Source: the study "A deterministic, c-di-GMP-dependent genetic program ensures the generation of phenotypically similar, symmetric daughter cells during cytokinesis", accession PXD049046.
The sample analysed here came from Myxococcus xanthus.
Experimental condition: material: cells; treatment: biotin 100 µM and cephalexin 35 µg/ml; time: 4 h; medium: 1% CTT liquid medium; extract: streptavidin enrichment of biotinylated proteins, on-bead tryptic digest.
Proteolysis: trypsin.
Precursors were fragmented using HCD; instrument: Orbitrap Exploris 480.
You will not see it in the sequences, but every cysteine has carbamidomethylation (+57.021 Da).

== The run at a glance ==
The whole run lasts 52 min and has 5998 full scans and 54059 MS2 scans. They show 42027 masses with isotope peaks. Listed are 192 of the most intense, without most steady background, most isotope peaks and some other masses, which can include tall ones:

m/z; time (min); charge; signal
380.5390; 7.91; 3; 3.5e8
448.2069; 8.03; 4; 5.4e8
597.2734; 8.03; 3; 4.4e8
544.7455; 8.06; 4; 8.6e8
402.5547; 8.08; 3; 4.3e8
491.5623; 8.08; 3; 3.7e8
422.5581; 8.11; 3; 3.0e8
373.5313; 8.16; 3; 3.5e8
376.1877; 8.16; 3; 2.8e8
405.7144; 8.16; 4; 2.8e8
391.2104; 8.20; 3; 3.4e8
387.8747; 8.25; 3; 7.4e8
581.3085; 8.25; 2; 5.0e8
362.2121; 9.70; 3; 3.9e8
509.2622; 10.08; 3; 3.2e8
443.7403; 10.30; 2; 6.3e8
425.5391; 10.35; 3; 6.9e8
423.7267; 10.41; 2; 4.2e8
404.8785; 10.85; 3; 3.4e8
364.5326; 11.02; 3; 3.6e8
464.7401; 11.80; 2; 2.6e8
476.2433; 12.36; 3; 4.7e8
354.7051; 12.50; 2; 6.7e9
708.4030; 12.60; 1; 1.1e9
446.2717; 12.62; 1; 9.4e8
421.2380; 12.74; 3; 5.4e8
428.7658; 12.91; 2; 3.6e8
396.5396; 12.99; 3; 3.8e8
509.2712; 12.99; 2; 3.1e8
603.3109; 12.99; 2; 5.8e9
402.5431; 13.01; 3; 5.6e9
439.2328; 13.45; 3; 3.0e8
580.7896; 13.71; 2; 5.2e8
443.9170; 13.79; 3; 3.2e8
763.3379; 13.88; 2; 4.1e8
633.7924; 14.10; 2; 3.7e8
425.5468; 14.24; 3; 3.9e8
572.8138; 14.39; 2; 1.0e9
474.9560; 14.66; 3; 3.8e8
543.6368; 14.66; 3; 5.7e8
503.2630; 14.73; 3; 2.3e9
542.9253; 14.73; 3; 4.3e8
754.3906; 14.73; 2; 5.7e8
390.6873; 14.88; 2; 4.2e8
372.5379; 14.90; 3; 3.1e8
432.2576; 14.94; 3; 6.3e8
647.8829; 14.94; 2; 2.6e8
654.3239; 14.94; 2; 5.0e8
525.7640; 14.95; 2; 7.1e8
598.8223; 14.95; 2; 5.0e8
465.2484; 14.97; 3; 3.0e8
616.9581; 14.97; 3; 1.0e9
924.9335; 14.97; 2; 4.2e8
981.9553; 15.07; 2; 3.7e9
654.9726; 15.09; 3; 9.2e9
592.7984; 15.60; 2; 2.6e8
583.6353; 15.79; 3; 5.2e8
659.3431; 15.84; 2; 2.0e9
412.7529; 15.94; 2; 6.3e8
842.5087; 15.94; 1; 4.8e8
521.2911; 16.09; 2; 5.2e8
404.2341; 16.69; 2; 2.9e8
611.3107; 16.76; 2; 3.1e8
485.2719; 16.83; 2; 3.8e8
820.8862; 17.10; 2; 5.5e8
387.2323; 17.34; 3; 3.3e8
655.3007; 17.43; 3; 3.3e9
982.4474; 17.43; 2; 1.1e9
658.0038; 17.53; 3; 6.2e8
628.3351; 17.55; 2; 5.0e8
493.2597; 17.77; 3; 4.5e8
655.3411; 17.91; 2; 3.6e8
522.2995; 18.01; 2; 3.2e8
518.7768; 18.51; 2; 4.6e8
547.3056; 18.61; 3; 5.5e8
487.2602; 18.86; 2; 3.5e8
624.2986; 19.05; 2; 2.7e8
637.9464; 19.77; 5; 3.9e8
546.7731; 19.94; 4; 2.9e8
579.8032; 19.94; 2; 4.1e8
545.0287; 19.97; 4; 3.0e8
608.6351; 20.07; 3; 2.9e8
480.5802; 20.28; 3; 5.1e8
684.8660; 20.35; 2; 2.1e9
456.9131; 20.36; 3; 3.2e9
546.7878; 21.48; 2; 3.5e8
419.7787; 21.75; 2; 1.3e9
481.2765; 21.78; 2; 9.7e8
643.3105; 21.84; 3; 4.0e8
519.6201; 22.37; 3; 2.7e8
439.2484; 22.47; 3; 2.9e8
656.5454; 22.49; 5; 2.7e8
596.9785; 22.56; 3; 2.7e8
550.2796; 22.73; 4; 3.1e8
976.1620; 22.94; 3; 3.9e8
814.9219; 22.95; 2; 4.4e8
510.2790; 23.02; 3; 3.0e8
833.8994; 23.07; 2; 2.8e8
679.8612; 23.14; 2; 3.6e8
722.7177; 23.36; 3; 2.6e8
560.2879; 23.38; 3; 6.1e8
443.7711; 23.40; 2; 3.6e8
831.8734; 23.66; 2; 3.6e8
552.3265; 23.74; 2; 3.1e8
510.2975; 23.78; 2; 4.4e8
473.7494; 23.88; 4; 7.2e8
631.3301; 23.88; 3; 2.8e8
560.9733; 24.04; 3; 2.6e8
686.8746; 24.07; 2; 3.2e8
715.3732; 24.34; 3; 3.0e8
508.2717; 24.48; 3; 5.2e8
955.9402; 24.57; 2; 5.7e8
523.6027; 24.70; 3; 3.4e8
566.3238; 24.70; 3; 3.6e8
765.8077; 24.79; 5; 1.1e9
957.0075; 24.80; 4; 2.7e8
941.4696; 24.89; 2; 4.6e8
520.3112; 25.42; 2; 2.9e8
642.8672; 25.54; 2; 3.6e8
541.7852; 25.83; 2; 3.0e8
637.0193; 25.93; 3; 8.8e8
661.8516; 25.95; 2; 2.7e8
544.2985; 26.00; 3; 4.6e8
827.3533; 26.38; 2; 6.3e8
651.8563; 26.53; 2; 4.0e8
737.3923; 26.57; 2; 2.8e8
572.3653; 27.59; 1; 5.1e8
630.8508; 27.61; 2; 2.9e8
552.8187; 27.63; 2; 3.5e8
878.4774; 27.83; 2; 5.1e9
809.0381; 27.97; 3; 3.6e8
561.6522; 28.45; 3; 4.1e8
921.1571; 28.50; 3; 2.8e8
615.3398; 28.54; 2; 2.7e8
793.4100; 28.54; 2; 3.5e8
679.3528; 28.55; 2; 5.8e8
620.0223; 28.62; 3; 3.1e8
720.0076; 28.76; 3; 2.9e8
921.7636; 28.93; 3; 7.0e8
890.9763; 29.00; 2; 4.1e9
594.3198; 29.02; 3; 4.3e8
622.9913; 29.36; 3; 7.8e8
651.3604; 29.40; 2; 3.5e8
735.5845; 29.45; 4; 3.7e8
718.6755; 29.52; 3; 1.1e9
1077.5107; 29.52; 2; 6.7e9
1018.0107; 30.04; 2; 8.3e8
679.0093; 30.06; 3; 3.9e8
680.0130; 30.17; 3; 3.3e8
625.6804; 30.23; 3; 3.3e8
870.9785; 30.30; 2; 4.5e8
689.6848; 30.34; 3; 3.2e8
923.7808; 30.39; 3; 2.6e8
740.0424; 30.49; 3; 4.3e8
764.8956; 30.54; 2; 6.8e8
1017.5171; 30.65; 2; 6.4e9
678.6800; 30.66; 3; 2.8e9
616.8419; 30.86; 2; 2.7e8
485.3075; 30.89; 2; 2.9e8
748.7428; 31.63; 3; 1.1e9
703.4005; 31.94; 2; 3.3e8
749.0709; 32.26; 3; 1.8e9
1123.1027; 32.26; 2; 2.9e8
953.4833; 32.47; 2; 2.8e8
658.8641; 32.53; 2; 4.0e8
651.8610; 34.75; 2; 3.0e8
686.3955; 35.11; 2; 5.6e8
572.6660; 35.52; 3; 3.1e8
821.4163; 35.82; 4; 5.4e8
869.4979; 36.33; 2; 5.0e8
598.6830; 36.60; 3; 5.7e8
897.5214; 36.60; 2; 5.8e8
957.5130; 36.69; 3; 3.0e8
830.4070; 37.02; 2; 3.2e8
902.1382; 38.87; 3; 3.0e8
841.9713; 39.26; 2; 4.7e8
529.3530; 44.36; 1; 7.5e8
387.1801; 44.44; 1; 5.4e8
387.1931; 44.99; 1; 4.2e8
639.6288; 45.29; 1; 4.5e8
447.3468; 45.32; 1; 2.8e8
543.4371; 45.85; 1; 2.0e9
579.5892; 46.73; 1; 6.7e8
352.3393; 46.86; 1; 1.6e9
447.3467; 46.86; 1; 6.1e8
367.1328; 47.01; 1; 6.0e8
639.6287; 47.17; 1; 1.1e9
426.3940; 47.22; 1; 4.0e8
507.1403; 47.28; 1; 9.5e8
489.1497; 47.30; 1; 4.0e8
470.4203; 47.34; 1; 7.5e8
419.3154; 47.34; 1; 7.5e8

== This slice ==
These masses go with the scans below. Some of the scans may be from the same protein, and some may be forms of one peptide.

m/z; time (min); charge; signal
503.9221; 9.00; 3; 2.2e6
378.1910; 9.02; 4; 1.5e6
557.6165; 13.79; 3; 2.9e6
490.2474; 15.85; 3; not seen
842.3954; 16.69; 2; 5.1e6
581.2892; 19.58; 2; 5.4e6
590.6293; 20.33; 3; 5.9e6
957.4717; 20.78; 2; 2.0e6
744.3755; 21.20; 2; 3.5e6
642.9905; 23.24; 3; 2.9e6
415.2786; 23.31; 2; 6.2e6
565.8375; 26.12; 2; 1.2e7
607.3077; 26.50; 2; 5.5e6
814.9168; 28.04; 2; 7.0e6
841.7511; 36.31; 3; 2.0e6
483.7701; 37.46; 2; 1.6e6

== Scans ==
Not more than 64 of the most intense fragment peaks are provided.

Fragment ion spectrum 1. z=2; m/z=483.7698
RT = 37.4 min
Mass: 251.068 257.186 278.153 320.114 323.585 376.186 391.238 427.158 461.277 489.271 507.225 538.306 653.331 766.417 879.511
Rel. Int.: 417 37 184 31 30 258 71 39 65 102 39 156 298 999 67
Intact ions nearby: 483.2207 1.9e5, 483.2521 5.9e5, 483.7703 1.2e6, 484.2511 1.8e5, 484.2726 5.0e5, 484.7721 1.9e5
Proposed peptide: SLLDFLMK [confident, 99%]
Source protein: Transcriptional initiation protein Tat (BHS09_27465, A0AAE6KUH4)
Fragment annotation: 278.15 y2, 391.24 y3, 538.31 y4, 653.33 y5, 766.42 y6, 879.51 y7, 376.19 int LDF, 489.27 int LLDF, 507.23 int DFLM

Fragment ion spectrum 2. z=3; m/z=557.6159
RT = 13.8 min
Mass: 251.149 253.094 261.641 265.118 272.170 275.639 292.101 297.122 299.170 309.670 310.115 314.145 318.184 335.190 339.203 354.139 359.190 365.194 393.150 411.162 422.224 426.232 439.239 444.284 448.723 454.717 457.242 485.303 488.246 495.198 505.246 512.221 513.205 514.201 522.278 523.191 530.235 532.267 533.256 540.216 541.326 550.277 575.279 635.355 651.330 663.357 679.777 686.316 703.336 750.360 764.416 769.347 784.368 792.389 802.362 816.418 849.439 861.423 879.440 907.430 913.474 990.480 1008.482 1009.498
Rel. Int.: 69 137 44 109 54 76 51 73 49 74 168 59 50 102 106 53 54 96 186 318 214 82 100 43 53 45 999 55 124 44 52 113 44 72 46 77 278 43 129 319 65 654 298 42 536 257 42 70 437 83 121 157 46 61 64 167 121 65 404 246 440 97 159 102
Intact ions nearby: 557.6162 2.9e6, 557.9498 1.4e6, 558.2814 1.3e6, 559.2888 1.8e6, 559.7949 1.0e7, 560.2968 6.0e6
Proposed peptide: VHQGQIEDLTQSTSK [confident, 99%]
Source protein: PmbA/tldD protein (MXAN_2518, Q1D9D6)
Fragment annotation: 335.19 y3, 422.22 y4, 651.33 y6, 764.42 y7, 879.44 y8, 1008.48 y9, 365.19 b3, 550.28 b5, 275.64 b5^2+, 663.36 b6, 792.39 b7, 907.43 b8, 861.42 y8-H2O, 990.48 y9-H2O, 532.27 b5-H2O, 533.26 b5-NH3, 522.28 a5, 299.17 int GQI, 314.15 int QGQ

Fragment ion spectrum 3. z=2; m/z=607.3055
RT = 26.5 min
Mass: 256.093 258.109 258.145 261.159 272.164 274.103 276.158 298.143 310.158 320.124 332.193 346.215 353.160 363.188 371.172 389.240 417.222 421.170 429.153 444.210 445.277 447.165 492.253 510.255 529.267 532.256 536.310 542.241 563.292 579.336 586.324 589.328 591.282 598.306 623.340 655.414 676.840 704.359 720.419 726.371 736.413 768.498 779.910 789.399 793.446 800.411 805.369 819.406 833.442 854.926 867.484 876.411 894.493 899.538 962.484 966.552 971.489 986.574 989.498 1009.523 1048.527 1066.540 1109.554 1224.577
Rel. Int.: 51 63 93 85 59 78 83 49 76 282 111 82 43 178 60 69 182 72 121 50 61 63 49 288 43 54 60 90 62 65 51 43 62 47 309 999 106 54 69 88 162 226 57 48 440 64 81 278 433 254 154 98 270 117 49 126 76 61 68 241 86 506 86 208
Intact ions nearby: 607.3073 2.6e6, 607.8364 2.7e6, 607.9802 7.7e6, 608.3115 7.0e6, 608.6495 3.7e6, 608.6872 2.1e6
Proposed peptide: FGDTGLLFDTK [confident, 99%]
Source protein: PmbA/tldD protein (MXAN_2518, Q1D9D6)
Fragment annotation: 363.19 y3, 510.26 y4, 623.34 y5, 793.45 y7, 894.49 y8, 1009.52 y9, 1066.54 y10, 320.12 b3, 421.17 b4, 591.28 b6, 704.36 b7, 1048.53 y10-H2O, 598.31 precursor-H2O^2+, 256.09 int GDT-H2O, 274.10 int GDT
Likely interfering peptide: IAGEVKDFEPEAFIEK/3 at m/z 607.98, with 276.16 y2, 389.24 y3, 536.31 y4, 833.44 y7, 962.48 y8, 989.50 b9, 1109.55 y9, 1224.58 y10

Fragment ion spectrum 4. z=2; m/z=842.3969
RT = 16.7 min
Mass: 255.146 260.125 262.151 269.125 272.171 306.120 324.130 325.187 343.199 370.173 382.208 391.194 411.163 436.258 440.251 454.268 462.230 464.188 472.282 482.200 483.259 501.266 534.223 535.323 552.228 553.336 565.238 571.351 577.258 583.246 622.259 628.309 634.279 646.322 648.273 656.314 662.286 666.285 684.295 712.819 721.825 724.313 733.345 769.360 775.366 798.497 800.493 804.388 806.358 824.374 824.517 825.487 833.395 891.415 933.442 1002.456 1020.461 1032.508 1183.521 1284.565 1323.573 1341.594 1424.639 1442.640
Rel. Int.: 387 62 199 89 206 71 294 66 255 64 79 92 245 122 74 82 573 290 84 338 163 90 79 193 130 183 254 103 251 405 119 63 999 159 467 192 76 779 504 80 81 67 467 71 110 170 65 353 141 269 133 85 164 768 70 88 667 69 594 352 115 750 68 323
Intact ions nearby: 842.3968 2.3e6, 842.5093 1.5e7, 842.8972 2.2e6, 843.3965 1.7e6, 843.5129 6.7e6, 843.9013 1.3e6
Proposed peptide: TALEVEKAARAEDSR, carrying a calcium ion in place of two protons (+37.947 Da) at an undetermined site [tentative, 40%]
Source protein: PmbA/tldD protein (MXAN_2518, Q1D9D6), if the peptide is right
Fragment annotation: 262.15 y2, 577.26 y5, 733.35 y6, 804.39 y7, 552.23 b5, 534.22 b5-H2O, 933.44 b9-H2O, 833.40 precursor-H2O^2+

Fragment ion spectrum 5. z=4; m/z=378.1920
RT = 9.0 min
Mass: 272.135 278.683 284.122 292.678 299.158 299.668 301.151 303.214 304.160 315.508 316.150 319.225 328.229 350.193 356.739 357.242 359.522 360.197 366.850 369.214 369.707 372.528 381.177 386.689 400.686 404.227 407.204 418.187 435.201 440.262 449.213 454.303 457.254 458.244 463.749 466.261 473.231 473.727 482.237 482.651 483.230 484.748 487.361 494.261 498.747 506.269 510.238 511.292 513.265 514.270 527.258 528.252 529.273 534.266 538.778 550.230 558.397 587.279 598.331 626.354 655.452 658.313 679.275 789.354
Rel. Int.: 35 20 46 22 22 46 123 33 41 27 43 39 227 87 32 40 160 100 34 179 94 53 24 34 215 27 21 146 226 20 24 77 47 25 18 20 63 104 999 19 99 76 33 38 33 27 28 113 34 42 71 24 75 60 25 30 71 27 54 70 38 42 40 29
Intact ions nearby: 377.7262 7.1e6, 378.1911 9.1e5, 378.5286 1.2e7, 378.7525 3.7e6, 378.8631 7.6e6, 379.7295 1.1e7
Proposed peptide: GRDREEGPVGPGQR [fairly confident, 90%]
Source protein: DEAD/DEAH box helicase (HNV28_11355, A0A7Y4IGP1)
Fragment annotation: 360.20 y3, 457.25 y4, 514.27 y5, 400.69 b7^2+, 449.21 b8^2+, 498.75 b9^2+, 527.26 b10^2+
Likely interfering peptide: TPAVIKK/2 at m/z 378.75, with 369.21 b4, 487.36 y4, 558.40 y5, 655.45 y6

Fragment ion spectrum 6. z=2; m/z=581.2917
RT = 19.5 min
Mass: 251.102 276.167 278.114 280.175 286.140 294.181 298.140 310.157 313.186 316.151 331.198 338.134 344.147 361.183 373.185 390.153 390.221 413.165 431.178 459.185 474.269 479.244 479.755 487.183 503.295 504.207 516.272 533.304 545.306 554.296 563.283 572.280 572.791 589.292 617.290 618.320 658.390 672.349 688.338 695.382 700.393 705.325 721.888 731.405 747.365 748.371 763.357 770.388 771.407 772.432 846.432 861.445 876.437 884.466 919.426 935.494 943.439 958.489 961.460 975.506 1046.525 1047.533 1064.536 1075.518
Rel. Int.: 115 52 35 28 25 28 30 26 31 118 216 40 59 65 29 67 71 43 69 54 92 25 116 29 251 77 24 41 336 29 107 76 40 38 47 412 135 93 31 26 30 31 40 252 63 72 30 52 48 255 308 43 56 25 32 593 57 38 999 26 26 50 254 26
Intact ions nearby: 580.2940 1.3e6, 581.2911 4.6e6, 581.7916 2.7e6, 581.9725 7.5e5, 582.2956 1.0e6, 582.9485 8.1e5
Proposed peptide: SLDDLDLNTR [confident, 99%]
Source protein: DEAD/DEAH box helicase (HNV28_11355, A0A7Y4IGP1)
Fragment annotation: 276.17 y2, 503.30 y4, 618.32 y5, 731.41 y6, 846.43 y7, 961.46 y8, 316.15 b3, 431.18 b4, 373.19 y3-NH3, 298.14 b3-H2O, 413.17 b4-H2O, 344.15 int LDD

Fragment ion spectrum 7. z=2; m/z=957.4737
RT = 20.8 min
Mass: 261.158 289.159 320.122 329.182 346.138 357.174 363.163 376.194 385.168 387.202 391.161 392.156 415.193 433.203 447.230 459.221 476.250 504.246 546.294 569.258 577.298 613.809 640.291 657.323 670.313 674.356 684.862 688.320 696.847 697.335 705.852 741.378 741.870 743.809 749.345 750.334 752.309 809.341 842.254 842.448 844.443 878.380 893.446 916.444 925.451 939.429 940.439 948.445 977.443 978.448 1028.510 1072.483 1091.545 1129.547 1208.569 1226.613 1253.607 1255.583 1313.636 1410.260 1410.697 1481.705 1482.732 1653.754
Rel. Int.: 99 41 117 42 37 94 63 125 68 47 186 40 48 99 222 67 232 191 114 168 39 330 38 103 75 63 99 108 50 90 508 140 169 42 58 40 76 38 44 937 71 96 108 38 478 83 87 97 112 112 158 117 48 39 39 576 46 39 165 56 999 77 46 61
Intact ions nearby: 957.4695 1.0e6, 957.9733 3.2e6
Proposed peptide: LFGDAPSPTADPAQVASNR [confident, 99%]
Source protein: Transcriptional initiation protein Tat (BHS09_27465, A0AAE6KUH4)
Fragment annotation: 289.16 y2, 376.19 y3, 447.23 y4, 546.29 y5, 674.36 y6, 842.45 y8, 1028.51 y10, 1129.55 y11, 1226.61 y12, 613.81 y12^2+, 1313.64 y13, 657.32 y13^2+, 1410.70 y14, 705.85 y14^2+, 1481.71 y15, 741.38 y15^2+, 1653.75 y17, 261.16 b2, 433.20 b4, 504.25 b5, 688.32 b7, 1072.48 b11, 940.44 y9-NH3, 696.85 y14-H2O^2+, 697.34 y14-NH3^2+, 415.19 b4-H2O, 670.31 b7-H2O, 476.25 a5, 320.12 int FGD, 357.17 int SPTA, 385.17 int PTAD, 391.16 int FGDA, 569.26 int PSPTAD

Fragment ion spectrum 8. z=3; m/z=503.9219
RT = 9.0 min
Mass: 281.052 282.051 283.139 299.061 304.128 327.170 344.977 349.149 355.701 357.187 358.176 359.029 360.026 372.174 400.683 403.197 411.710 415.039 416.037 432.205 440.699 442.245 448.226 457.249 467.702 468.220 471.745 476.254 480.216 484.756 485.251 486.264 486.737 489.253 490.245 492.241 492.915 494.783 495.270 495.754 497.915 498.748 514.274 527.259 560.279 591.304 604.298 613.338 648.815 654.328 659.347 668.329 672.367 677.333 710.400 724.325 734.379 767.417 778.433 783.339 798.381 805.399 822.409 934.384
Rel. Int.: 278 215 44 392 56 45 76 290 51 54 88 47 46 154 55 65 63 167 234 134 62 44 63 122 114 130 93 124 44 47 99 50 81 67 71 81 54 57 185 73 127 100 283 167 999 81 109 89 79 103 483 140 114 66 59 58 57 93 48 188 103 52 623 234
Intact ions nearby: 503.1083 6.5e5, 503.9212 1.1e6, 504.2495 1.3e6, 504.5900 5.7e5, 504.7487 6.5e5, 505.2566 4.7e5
Same neutral mass as scan 5, at another charge and at about the same time. Recurring here: that scan's b7^2+, b9^2+, b10^2+, y4 and y5.
Proposed peptide: GRDREEGPVGPGQR [confident, 99%]
Source protein: DEAD/DEAH box helicase (HNV28_11355, A0A7Y4IGP1)
Fragment annotation: 457.25 y4, 514.27 y5, 613.34 y6, 710.40 y7, 355.70 y7^2+, 767.42 y8, 591.30 y11^2+, 648.82 y12^2+, 485.25 b4, 372.17 b6^2+, 400.68 b7^2+, 498.75 b9^2+, 527.26 b10^2+, 604.30 b12^2+, 668.33 b13^2+, 783.34 b7-NH3, 440.70 b8-NH3^2+, 497.92 precursor-H2O^3+, 283.14 int PGQ

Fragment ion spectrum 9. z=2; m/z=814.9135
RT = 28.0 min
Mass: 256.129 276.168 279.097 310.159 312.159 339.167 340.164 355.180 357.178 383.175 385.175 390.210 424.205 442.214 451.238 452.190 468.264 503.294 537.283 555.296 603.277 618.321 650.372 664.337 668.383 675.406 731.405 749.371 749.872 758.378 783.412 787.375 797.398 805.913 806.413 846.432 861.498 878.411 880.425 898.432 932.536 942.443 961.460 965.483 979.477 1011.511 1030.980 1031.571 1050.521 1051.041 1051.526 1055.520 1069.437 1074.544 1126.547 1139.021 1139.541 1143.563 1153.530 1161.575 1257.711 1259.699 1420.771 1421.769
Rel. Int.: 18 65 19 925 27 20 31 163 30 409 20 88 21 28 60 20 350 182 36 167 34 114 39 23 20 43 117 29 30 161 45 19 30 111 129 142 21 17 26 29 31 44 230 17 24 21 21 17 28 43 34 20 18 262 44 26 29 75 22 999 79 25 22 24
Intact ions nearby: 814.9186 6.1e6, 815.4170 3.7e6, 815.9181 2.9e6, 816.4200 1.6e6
Compared with scan 6, the neutral mass is about 467.24 Da heavier. The peaks in common include scan 6's y2, y4, y5, y6, y7 and y8. Shifted by that mass: that scan's b3 to 783.41 (b5 here), b4 to 898.43 (b6 here).
Proposed peptide: LK[Biotin]SLDDLDLNTR [fairly confident, 90%]
Source protein: DEAD/DEAH box helicase (HNV28_11355, A0A7Y4IGP1)
Fragment annotation: 276.17 y2, 390.21 y3, 503.29 y4, 618.32 y5, 731.41 y6, 846.43 y7, 961.46 y8, 1074.54 y9, 1161.58 y10, 758.38 y11^2+, 468.26 b2, 555.30 b3, 668.38 b4, 783.41 b5, 898.43 b6, 1011.51 b7, 1126.55 b8, 1143.56 y10-H2O, 749.37 y11-H2O^2+, 749.87 y11-NH3^2+, 451.24 b2-NH3, 537.28 b3-H2O, 650.37 b4-H2O, 880.43 b6-H2O, 805.91 precursor-H2O^2+, 806.41 precursor-NH3^2+, 442.21 int K[Biotin]S

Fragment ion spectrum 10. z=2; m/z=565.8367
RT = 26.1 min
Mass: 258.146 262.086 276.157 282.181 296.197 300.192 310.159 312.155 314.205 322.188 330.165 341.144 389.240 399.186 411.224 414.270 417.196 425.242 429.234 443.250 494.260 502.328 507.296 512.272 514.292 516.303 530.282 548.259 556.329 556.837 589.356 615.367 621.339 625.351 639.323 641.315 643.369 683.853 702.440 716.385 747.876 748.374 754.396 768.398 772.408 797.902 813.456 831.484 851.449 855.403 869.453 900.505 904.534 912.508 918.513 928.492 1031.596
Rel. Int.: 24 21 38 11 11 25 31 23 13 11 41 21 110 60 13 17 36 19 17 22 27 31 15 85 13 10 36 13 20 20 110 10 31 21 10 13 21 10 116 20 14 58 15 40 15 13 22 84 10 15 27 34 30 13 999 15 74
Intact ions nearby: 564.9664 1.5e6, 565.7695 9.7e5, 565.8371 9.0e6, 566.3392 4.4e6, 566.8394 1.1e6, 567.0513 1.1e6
Proposed peptide: VISELSILEK [confident, 99%]
Source protein: DEAD/DEAH box helicase (HNV28_11355, A0A7Y4IGP1)
Fragment annotation: 276.16 y2, 389.24 y3, 502.33 y4, 589.36 y5, 702.44 y6, 831.48 y7, 918.51 y8, 1031.60 y9, 516.30 y9^2+, 300.19 b3, 429.23 b4, 258.15 y2-H2O, 900.51 y8-H2O, 507.30 y9-H2O^2+, 282.18 b3-H2O, 411.22 b4-H2O, 556.84 precursor-H2O^2+, 296.20 int LSI-H2O, 312.16 int ISE-H2O, 314.21 int LSI, 330.17 int ISE, 417.20 int SELS, 443.25 int ISEL

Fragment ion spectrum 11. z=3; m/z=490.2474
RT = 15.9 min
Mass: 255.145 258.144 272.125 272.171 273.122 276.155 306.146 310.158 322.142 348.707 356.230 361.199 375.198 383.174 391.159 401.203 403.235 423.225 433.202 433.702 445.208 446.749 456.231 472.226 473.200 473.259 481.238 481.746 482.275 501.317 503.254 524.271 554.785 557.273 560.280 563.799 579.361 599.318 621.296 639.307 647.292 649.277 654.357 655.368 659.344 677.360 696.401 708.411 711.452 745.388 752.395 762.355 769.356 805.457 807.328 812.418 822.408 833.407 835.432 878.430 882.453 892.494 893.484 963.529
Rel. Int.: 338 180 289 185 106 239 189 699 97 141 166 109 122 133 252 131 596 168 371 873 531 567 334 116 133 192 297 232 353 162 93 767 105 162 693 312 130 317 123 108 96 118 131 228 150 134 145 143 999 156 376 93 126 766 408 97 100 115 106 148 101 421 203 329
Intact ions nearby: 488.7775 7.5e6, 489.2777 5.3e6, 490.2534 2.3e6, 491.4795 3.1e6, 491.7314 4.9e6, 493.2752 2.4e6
Proposed peptide: unassigned

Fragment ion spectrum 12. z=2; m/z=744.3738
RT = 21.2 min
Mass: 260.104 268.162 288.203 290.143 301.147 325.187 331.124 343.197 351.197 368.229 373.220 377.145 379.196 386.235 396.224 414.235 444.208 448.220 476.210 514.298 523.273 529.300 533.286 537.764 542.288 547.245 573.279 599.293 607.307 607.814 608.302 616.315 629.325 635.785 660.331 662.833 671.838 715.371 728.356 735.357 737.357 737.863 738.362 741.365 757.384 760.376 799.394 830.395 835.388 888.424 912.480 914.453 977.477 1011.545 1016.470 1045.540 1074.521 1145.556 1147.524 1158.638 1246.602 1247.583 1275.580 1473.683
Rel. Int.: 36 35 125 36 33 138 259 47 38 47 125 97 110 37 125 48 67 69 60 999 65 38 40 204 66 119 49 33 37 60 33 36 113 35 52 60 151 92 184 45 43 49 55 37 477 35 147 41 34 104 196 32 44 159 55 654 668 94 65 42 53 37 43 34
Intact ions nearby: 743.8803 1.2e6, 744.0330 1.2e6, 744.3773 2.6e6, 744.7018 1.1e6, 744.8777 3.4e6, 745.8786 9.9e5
Proposed peptide: GLATAPFDGEGVPTR [fairly confident, 90%]
Source protein: PmbA/tldD protein (MXAN_2518, Q1D9D6)
Fragment annotation: 373.22 y3, 715.37 y7, 977.48 y9, 1074.52 y10, 537.76 y10^2+, 1145.56 y11, 573.28 y11^2+, 1246.60 y12, 343.20 b4, 414.24 b5, 830.40 b9, 1016.47 b11, 325.19 b4-H2O, 396.22 b5-H2O

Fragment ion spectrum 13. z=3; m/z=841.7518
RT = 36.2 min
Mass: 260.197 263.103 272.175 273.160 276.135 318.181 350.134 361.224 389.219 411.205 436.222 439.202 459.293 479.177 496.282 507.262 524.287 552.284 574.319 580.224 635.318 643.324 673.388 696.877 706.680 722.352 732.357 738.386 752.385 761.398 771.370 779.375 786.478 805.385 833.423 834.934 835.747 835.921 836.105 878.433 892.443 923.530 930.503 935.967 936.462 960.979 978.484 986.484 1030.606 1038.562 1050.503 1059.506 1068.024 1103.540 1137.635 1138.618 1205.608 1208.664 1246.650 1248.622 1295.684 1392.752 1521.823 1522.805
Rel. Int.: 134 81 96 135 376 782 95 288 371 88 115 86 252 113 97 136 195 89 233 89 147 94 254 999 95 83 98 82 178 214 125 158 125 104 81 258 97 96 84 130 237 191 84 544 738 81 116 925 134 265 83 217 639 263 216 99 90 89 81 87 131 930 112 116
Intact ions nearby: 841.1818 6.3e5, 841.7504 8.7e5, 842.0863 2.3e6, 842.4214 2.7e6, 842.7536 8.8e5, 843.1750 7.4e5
Proposed peptide: LGFAYTSDFEPSAVDHIVDQALK [confident, 99%]
Source protein: PmbA/tldD protein (MXAN_2518, Q1D9D6)
Fragment annotation: 260.20 y2, 459.29 y4, 574.32 y5, 673.39 y6, 786.48 y7, 923.53 y8, 1038.56 y9, 1137.64 y10, 1208.66 y11, 1295.68 y12, 1392.75 y13, 696.88 y13^2+, 761.40 y14^2+, 834.93 y15^2+, 892.44 y16^2+, 935.97 y17^2+, 986.48 y18^2+, 1068.02 y19^2+, 1103.54 y20^2+, 318.18 b3, 389.22 b4, 552.28 b5, 752.39 y14-H2O^2+, 1059.51 y19-NH3^2+, 635.32 b6-H2O, 722.35 b7-H2O, 361.22 a4, 524.29 a5, 835.75 precursor-H2O^3+, 263.10 int DF, 276.14 int GFA, 350.13 int SDF, 439.20 int GFAY, 479.18 int SDFE, 936.46 y17^2+ isotope

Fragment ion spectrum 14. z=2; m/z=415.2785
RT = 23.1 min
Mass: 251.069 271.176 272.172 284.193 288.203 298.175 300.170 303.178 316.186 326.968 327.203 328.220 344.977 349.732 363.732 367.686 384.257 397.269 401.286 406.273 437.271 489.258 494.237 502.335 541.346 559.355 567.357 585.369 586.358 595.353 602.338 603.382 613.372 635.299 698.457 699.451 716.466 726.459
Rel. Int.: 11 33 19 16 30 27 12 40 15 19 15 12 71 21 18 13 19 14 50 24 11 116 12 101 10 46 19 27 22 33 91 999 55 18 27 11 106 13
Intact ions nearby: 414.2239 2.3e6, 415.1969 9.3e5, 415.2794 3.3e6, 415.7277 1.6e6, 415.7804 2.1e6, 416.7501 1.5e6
Proposed peptide: LITTLLR [confident, 99%]
Source protein: DEAD/DEAH box helicase (HNV28_11355, A0A7Y4IGP1)
Fragment annotation: 288.20 y2, 401.29 y3, 502.34 y4, 603.38 y5, 716.47 y6, 328.22 b3, 271.18 y2-NH3, 384.26 y3-NH3, 585.37 y5-H2O, 586.36 y5-NH3, 698.46 y6-H2O, 349.73 y6-H2O^2+, 406.27 precursor-H2O^2+, 298.18 int ITT-H2O, 316.19 int ITT

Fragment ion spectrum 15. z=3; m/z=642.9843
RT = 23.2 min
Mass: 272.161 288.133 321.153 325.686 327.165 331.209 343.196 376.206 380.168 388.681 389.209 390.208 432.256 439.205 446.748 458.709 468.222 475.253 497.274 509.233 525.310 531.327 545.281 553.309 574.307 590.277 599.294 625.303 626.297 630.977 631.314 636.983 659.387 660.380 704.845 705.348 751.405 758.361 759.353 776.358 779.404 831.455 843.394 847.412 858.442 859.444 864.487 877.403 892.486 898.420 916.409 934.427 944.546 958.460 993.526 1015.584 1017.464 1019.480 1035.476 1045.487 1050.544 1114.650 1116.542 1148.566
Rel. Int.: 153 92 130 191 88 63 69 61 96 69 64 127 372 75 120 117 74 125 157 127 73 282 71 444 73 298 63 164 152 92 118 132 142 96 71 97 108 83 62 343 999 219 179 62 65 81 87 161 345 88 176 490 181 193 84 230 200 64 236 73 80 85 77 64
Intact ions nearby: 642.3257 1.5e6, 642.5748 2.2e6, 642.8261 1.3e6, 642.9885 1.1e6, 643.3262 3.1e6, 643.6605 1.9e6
Proposed peptide: GERPLPELTGTWDEQAK [fairly confident, 90%]
Source protein: DEAD/DEAH box helicase (HNV28_11355, A0A7Y4IGP1)
Fragment annotation: 475.25 y4, 590.28 y5, 776.36 y6, 388.68 y6^2+, 877.40 y7, 439.21 y7^2+, 934.43 y8, 1035.48 y9, 1148.57 y10, 553.31 b5, 325.69 b6^2+, 779.40 b7, 390.21 b7^2+, 892.49 b8, 446.75 b8^2+, 993.53 b9, 497.27 b9^2+, 1050.54 b10, 380.17 y6-NH3^2+, 916.41 y8-H2O, 458.71 y8-H2O^2+, 1017.46 y9-H2O, 509.23 y9-H2O^2+, 751.41 a7, 864.49 a8, 636.98 precursor-H2O^3+, 272.16 int LTG, 288.13 int TW

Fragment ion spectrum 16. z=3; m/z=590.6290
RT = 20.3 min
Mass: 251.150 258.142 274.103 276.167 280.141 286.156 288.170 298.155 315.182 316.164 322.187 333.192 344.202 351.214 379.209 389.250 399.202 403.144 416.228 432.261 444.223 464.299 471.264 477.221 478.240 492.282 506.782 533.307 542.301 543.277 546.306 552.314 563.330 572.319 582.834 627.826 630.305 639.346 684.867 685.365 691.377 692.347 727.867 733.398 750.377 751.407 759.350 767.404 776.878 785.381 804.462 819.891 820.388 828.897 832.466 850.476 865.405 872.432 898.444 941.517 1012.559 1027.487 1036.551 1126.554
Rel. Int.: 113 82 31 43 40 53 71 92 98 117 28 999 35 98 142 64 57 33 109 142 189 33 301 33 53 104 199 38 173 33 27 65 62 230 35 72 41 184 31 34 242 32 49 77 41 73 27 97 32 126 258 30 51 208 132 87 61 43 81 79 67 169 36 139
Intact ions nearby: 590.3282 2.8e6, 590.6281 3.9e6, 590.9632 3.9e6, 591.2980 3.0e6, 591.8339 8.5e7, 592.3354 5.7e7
Proposed peptide: LSDAEKVEMQSYITR [confident, 99%]
Source protein: Uncharacterized protein (HNV28_18845, A0A4Y6C6Y9)
Fragment annotation: 276.17 y2, 389.25 y3, 552.31 y4, 639.35 y5, 767.40 y6, 898.44 y7, 1027.49 y8, 1126.55 y9, 627.83 y10^2+, 692.35 y11^2+, 727.87 y12^2+, 785.38 y13^2+, 828.90 y14^2+, 872.43 b8, 750.38 y6-NH3, 819.89 y14-H2O^2+, 820.39 y14-NH3^2+, 274.10 int SDA, 403.14 int SDAE

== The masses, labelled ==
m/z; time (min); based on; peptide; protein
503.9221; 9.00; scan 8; GRDREEGPVGPGQR; DEAD/DEAH box helicase (A0A7Y4IGP1)
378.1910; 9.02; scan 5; GRDREEGPVGPGQR; DEAD/DEAH box helicase (A0A7Y4IGP1)
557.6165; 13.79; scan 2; VHQGQIEDLTQSTSK; PmbA/tldD protein (Q1D9D6)
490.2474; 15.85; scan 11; no label; -
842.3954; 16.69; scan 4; TALEVEKAARAEDSR plus a calcium ion in place of two protons (+37.947 Da), site not determined (only a guess); PmbA/tldD protein (Q1D9D6), if the peptide is right
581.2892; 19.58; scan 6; SLDDLDLNTR; DEAD/DEAH box helicase (A0A7Y4IGP1)
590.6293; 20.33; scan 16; LSDAEKVEMQSYITR; Uncharacterized protein (A0A4Y6C6Y9)
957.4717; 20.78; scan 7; LFGDAPSPTADPAQVASNR; Transcriptional initiation protein Tat (A0AAE6KUH4)
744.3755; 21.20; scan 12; GLATAPFDGEGVPTR; PmbA/tldD protein (Q1D9D6)
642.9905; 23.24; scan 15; GERPLPELTGTWDEQAK; DEAD/DEAH box helicase (A0A7Y4IGP1)
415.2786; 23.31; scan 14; LITTLLR; DEAD/DEAH box helicase (A0A7Y4IGP1)
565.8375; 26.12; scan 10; VISELSILEK; DEAD/DEAH box helicase (A0A7Y4IGP1)
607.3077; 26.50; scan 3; FGDTGLLFDTK; PmbA/tldD protein (Q1D9D6)
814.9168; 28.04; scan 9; LK[Biotin]SLDDLDLNTR; DEAD/DEAH box helicase (A0A7Y4IGP1)
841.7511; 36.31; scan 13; LGFAYTSDFEPSAVDHIVDQALK; PmbA/tldD protein (Q1D9D6)
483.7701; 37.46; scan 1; SLLDFLMK; Transcriptional initiation protein Tat (A0AAE6KUH4)

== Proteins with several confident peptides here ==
- Scans 1 and 7: 2 peptides of Transcriptional initiation protein Tat (BHS09_27465, A0AAE6KUH4). These scans cover residues 187-205 and 210-217 of its 478 residues.
- Scans 2, 3, 12 and 13: 4 peptides of PmbA/tldD protein (MXAN_2518, Q1D9D6). These scans cover residues 36-50, 62-84, 106-116 and 288-302 of its 448 residues. Scan 4 may belong here too.
- Scans 5, 6, 8, 9, 10, 14 and 15: 6 peptides of DEAD/DEAH box helicase (HNV28_11355, A0A7Y4IGP1). These scans cover residues 55-78, 104-115, 118-124 and 297-313 of its 623 residues.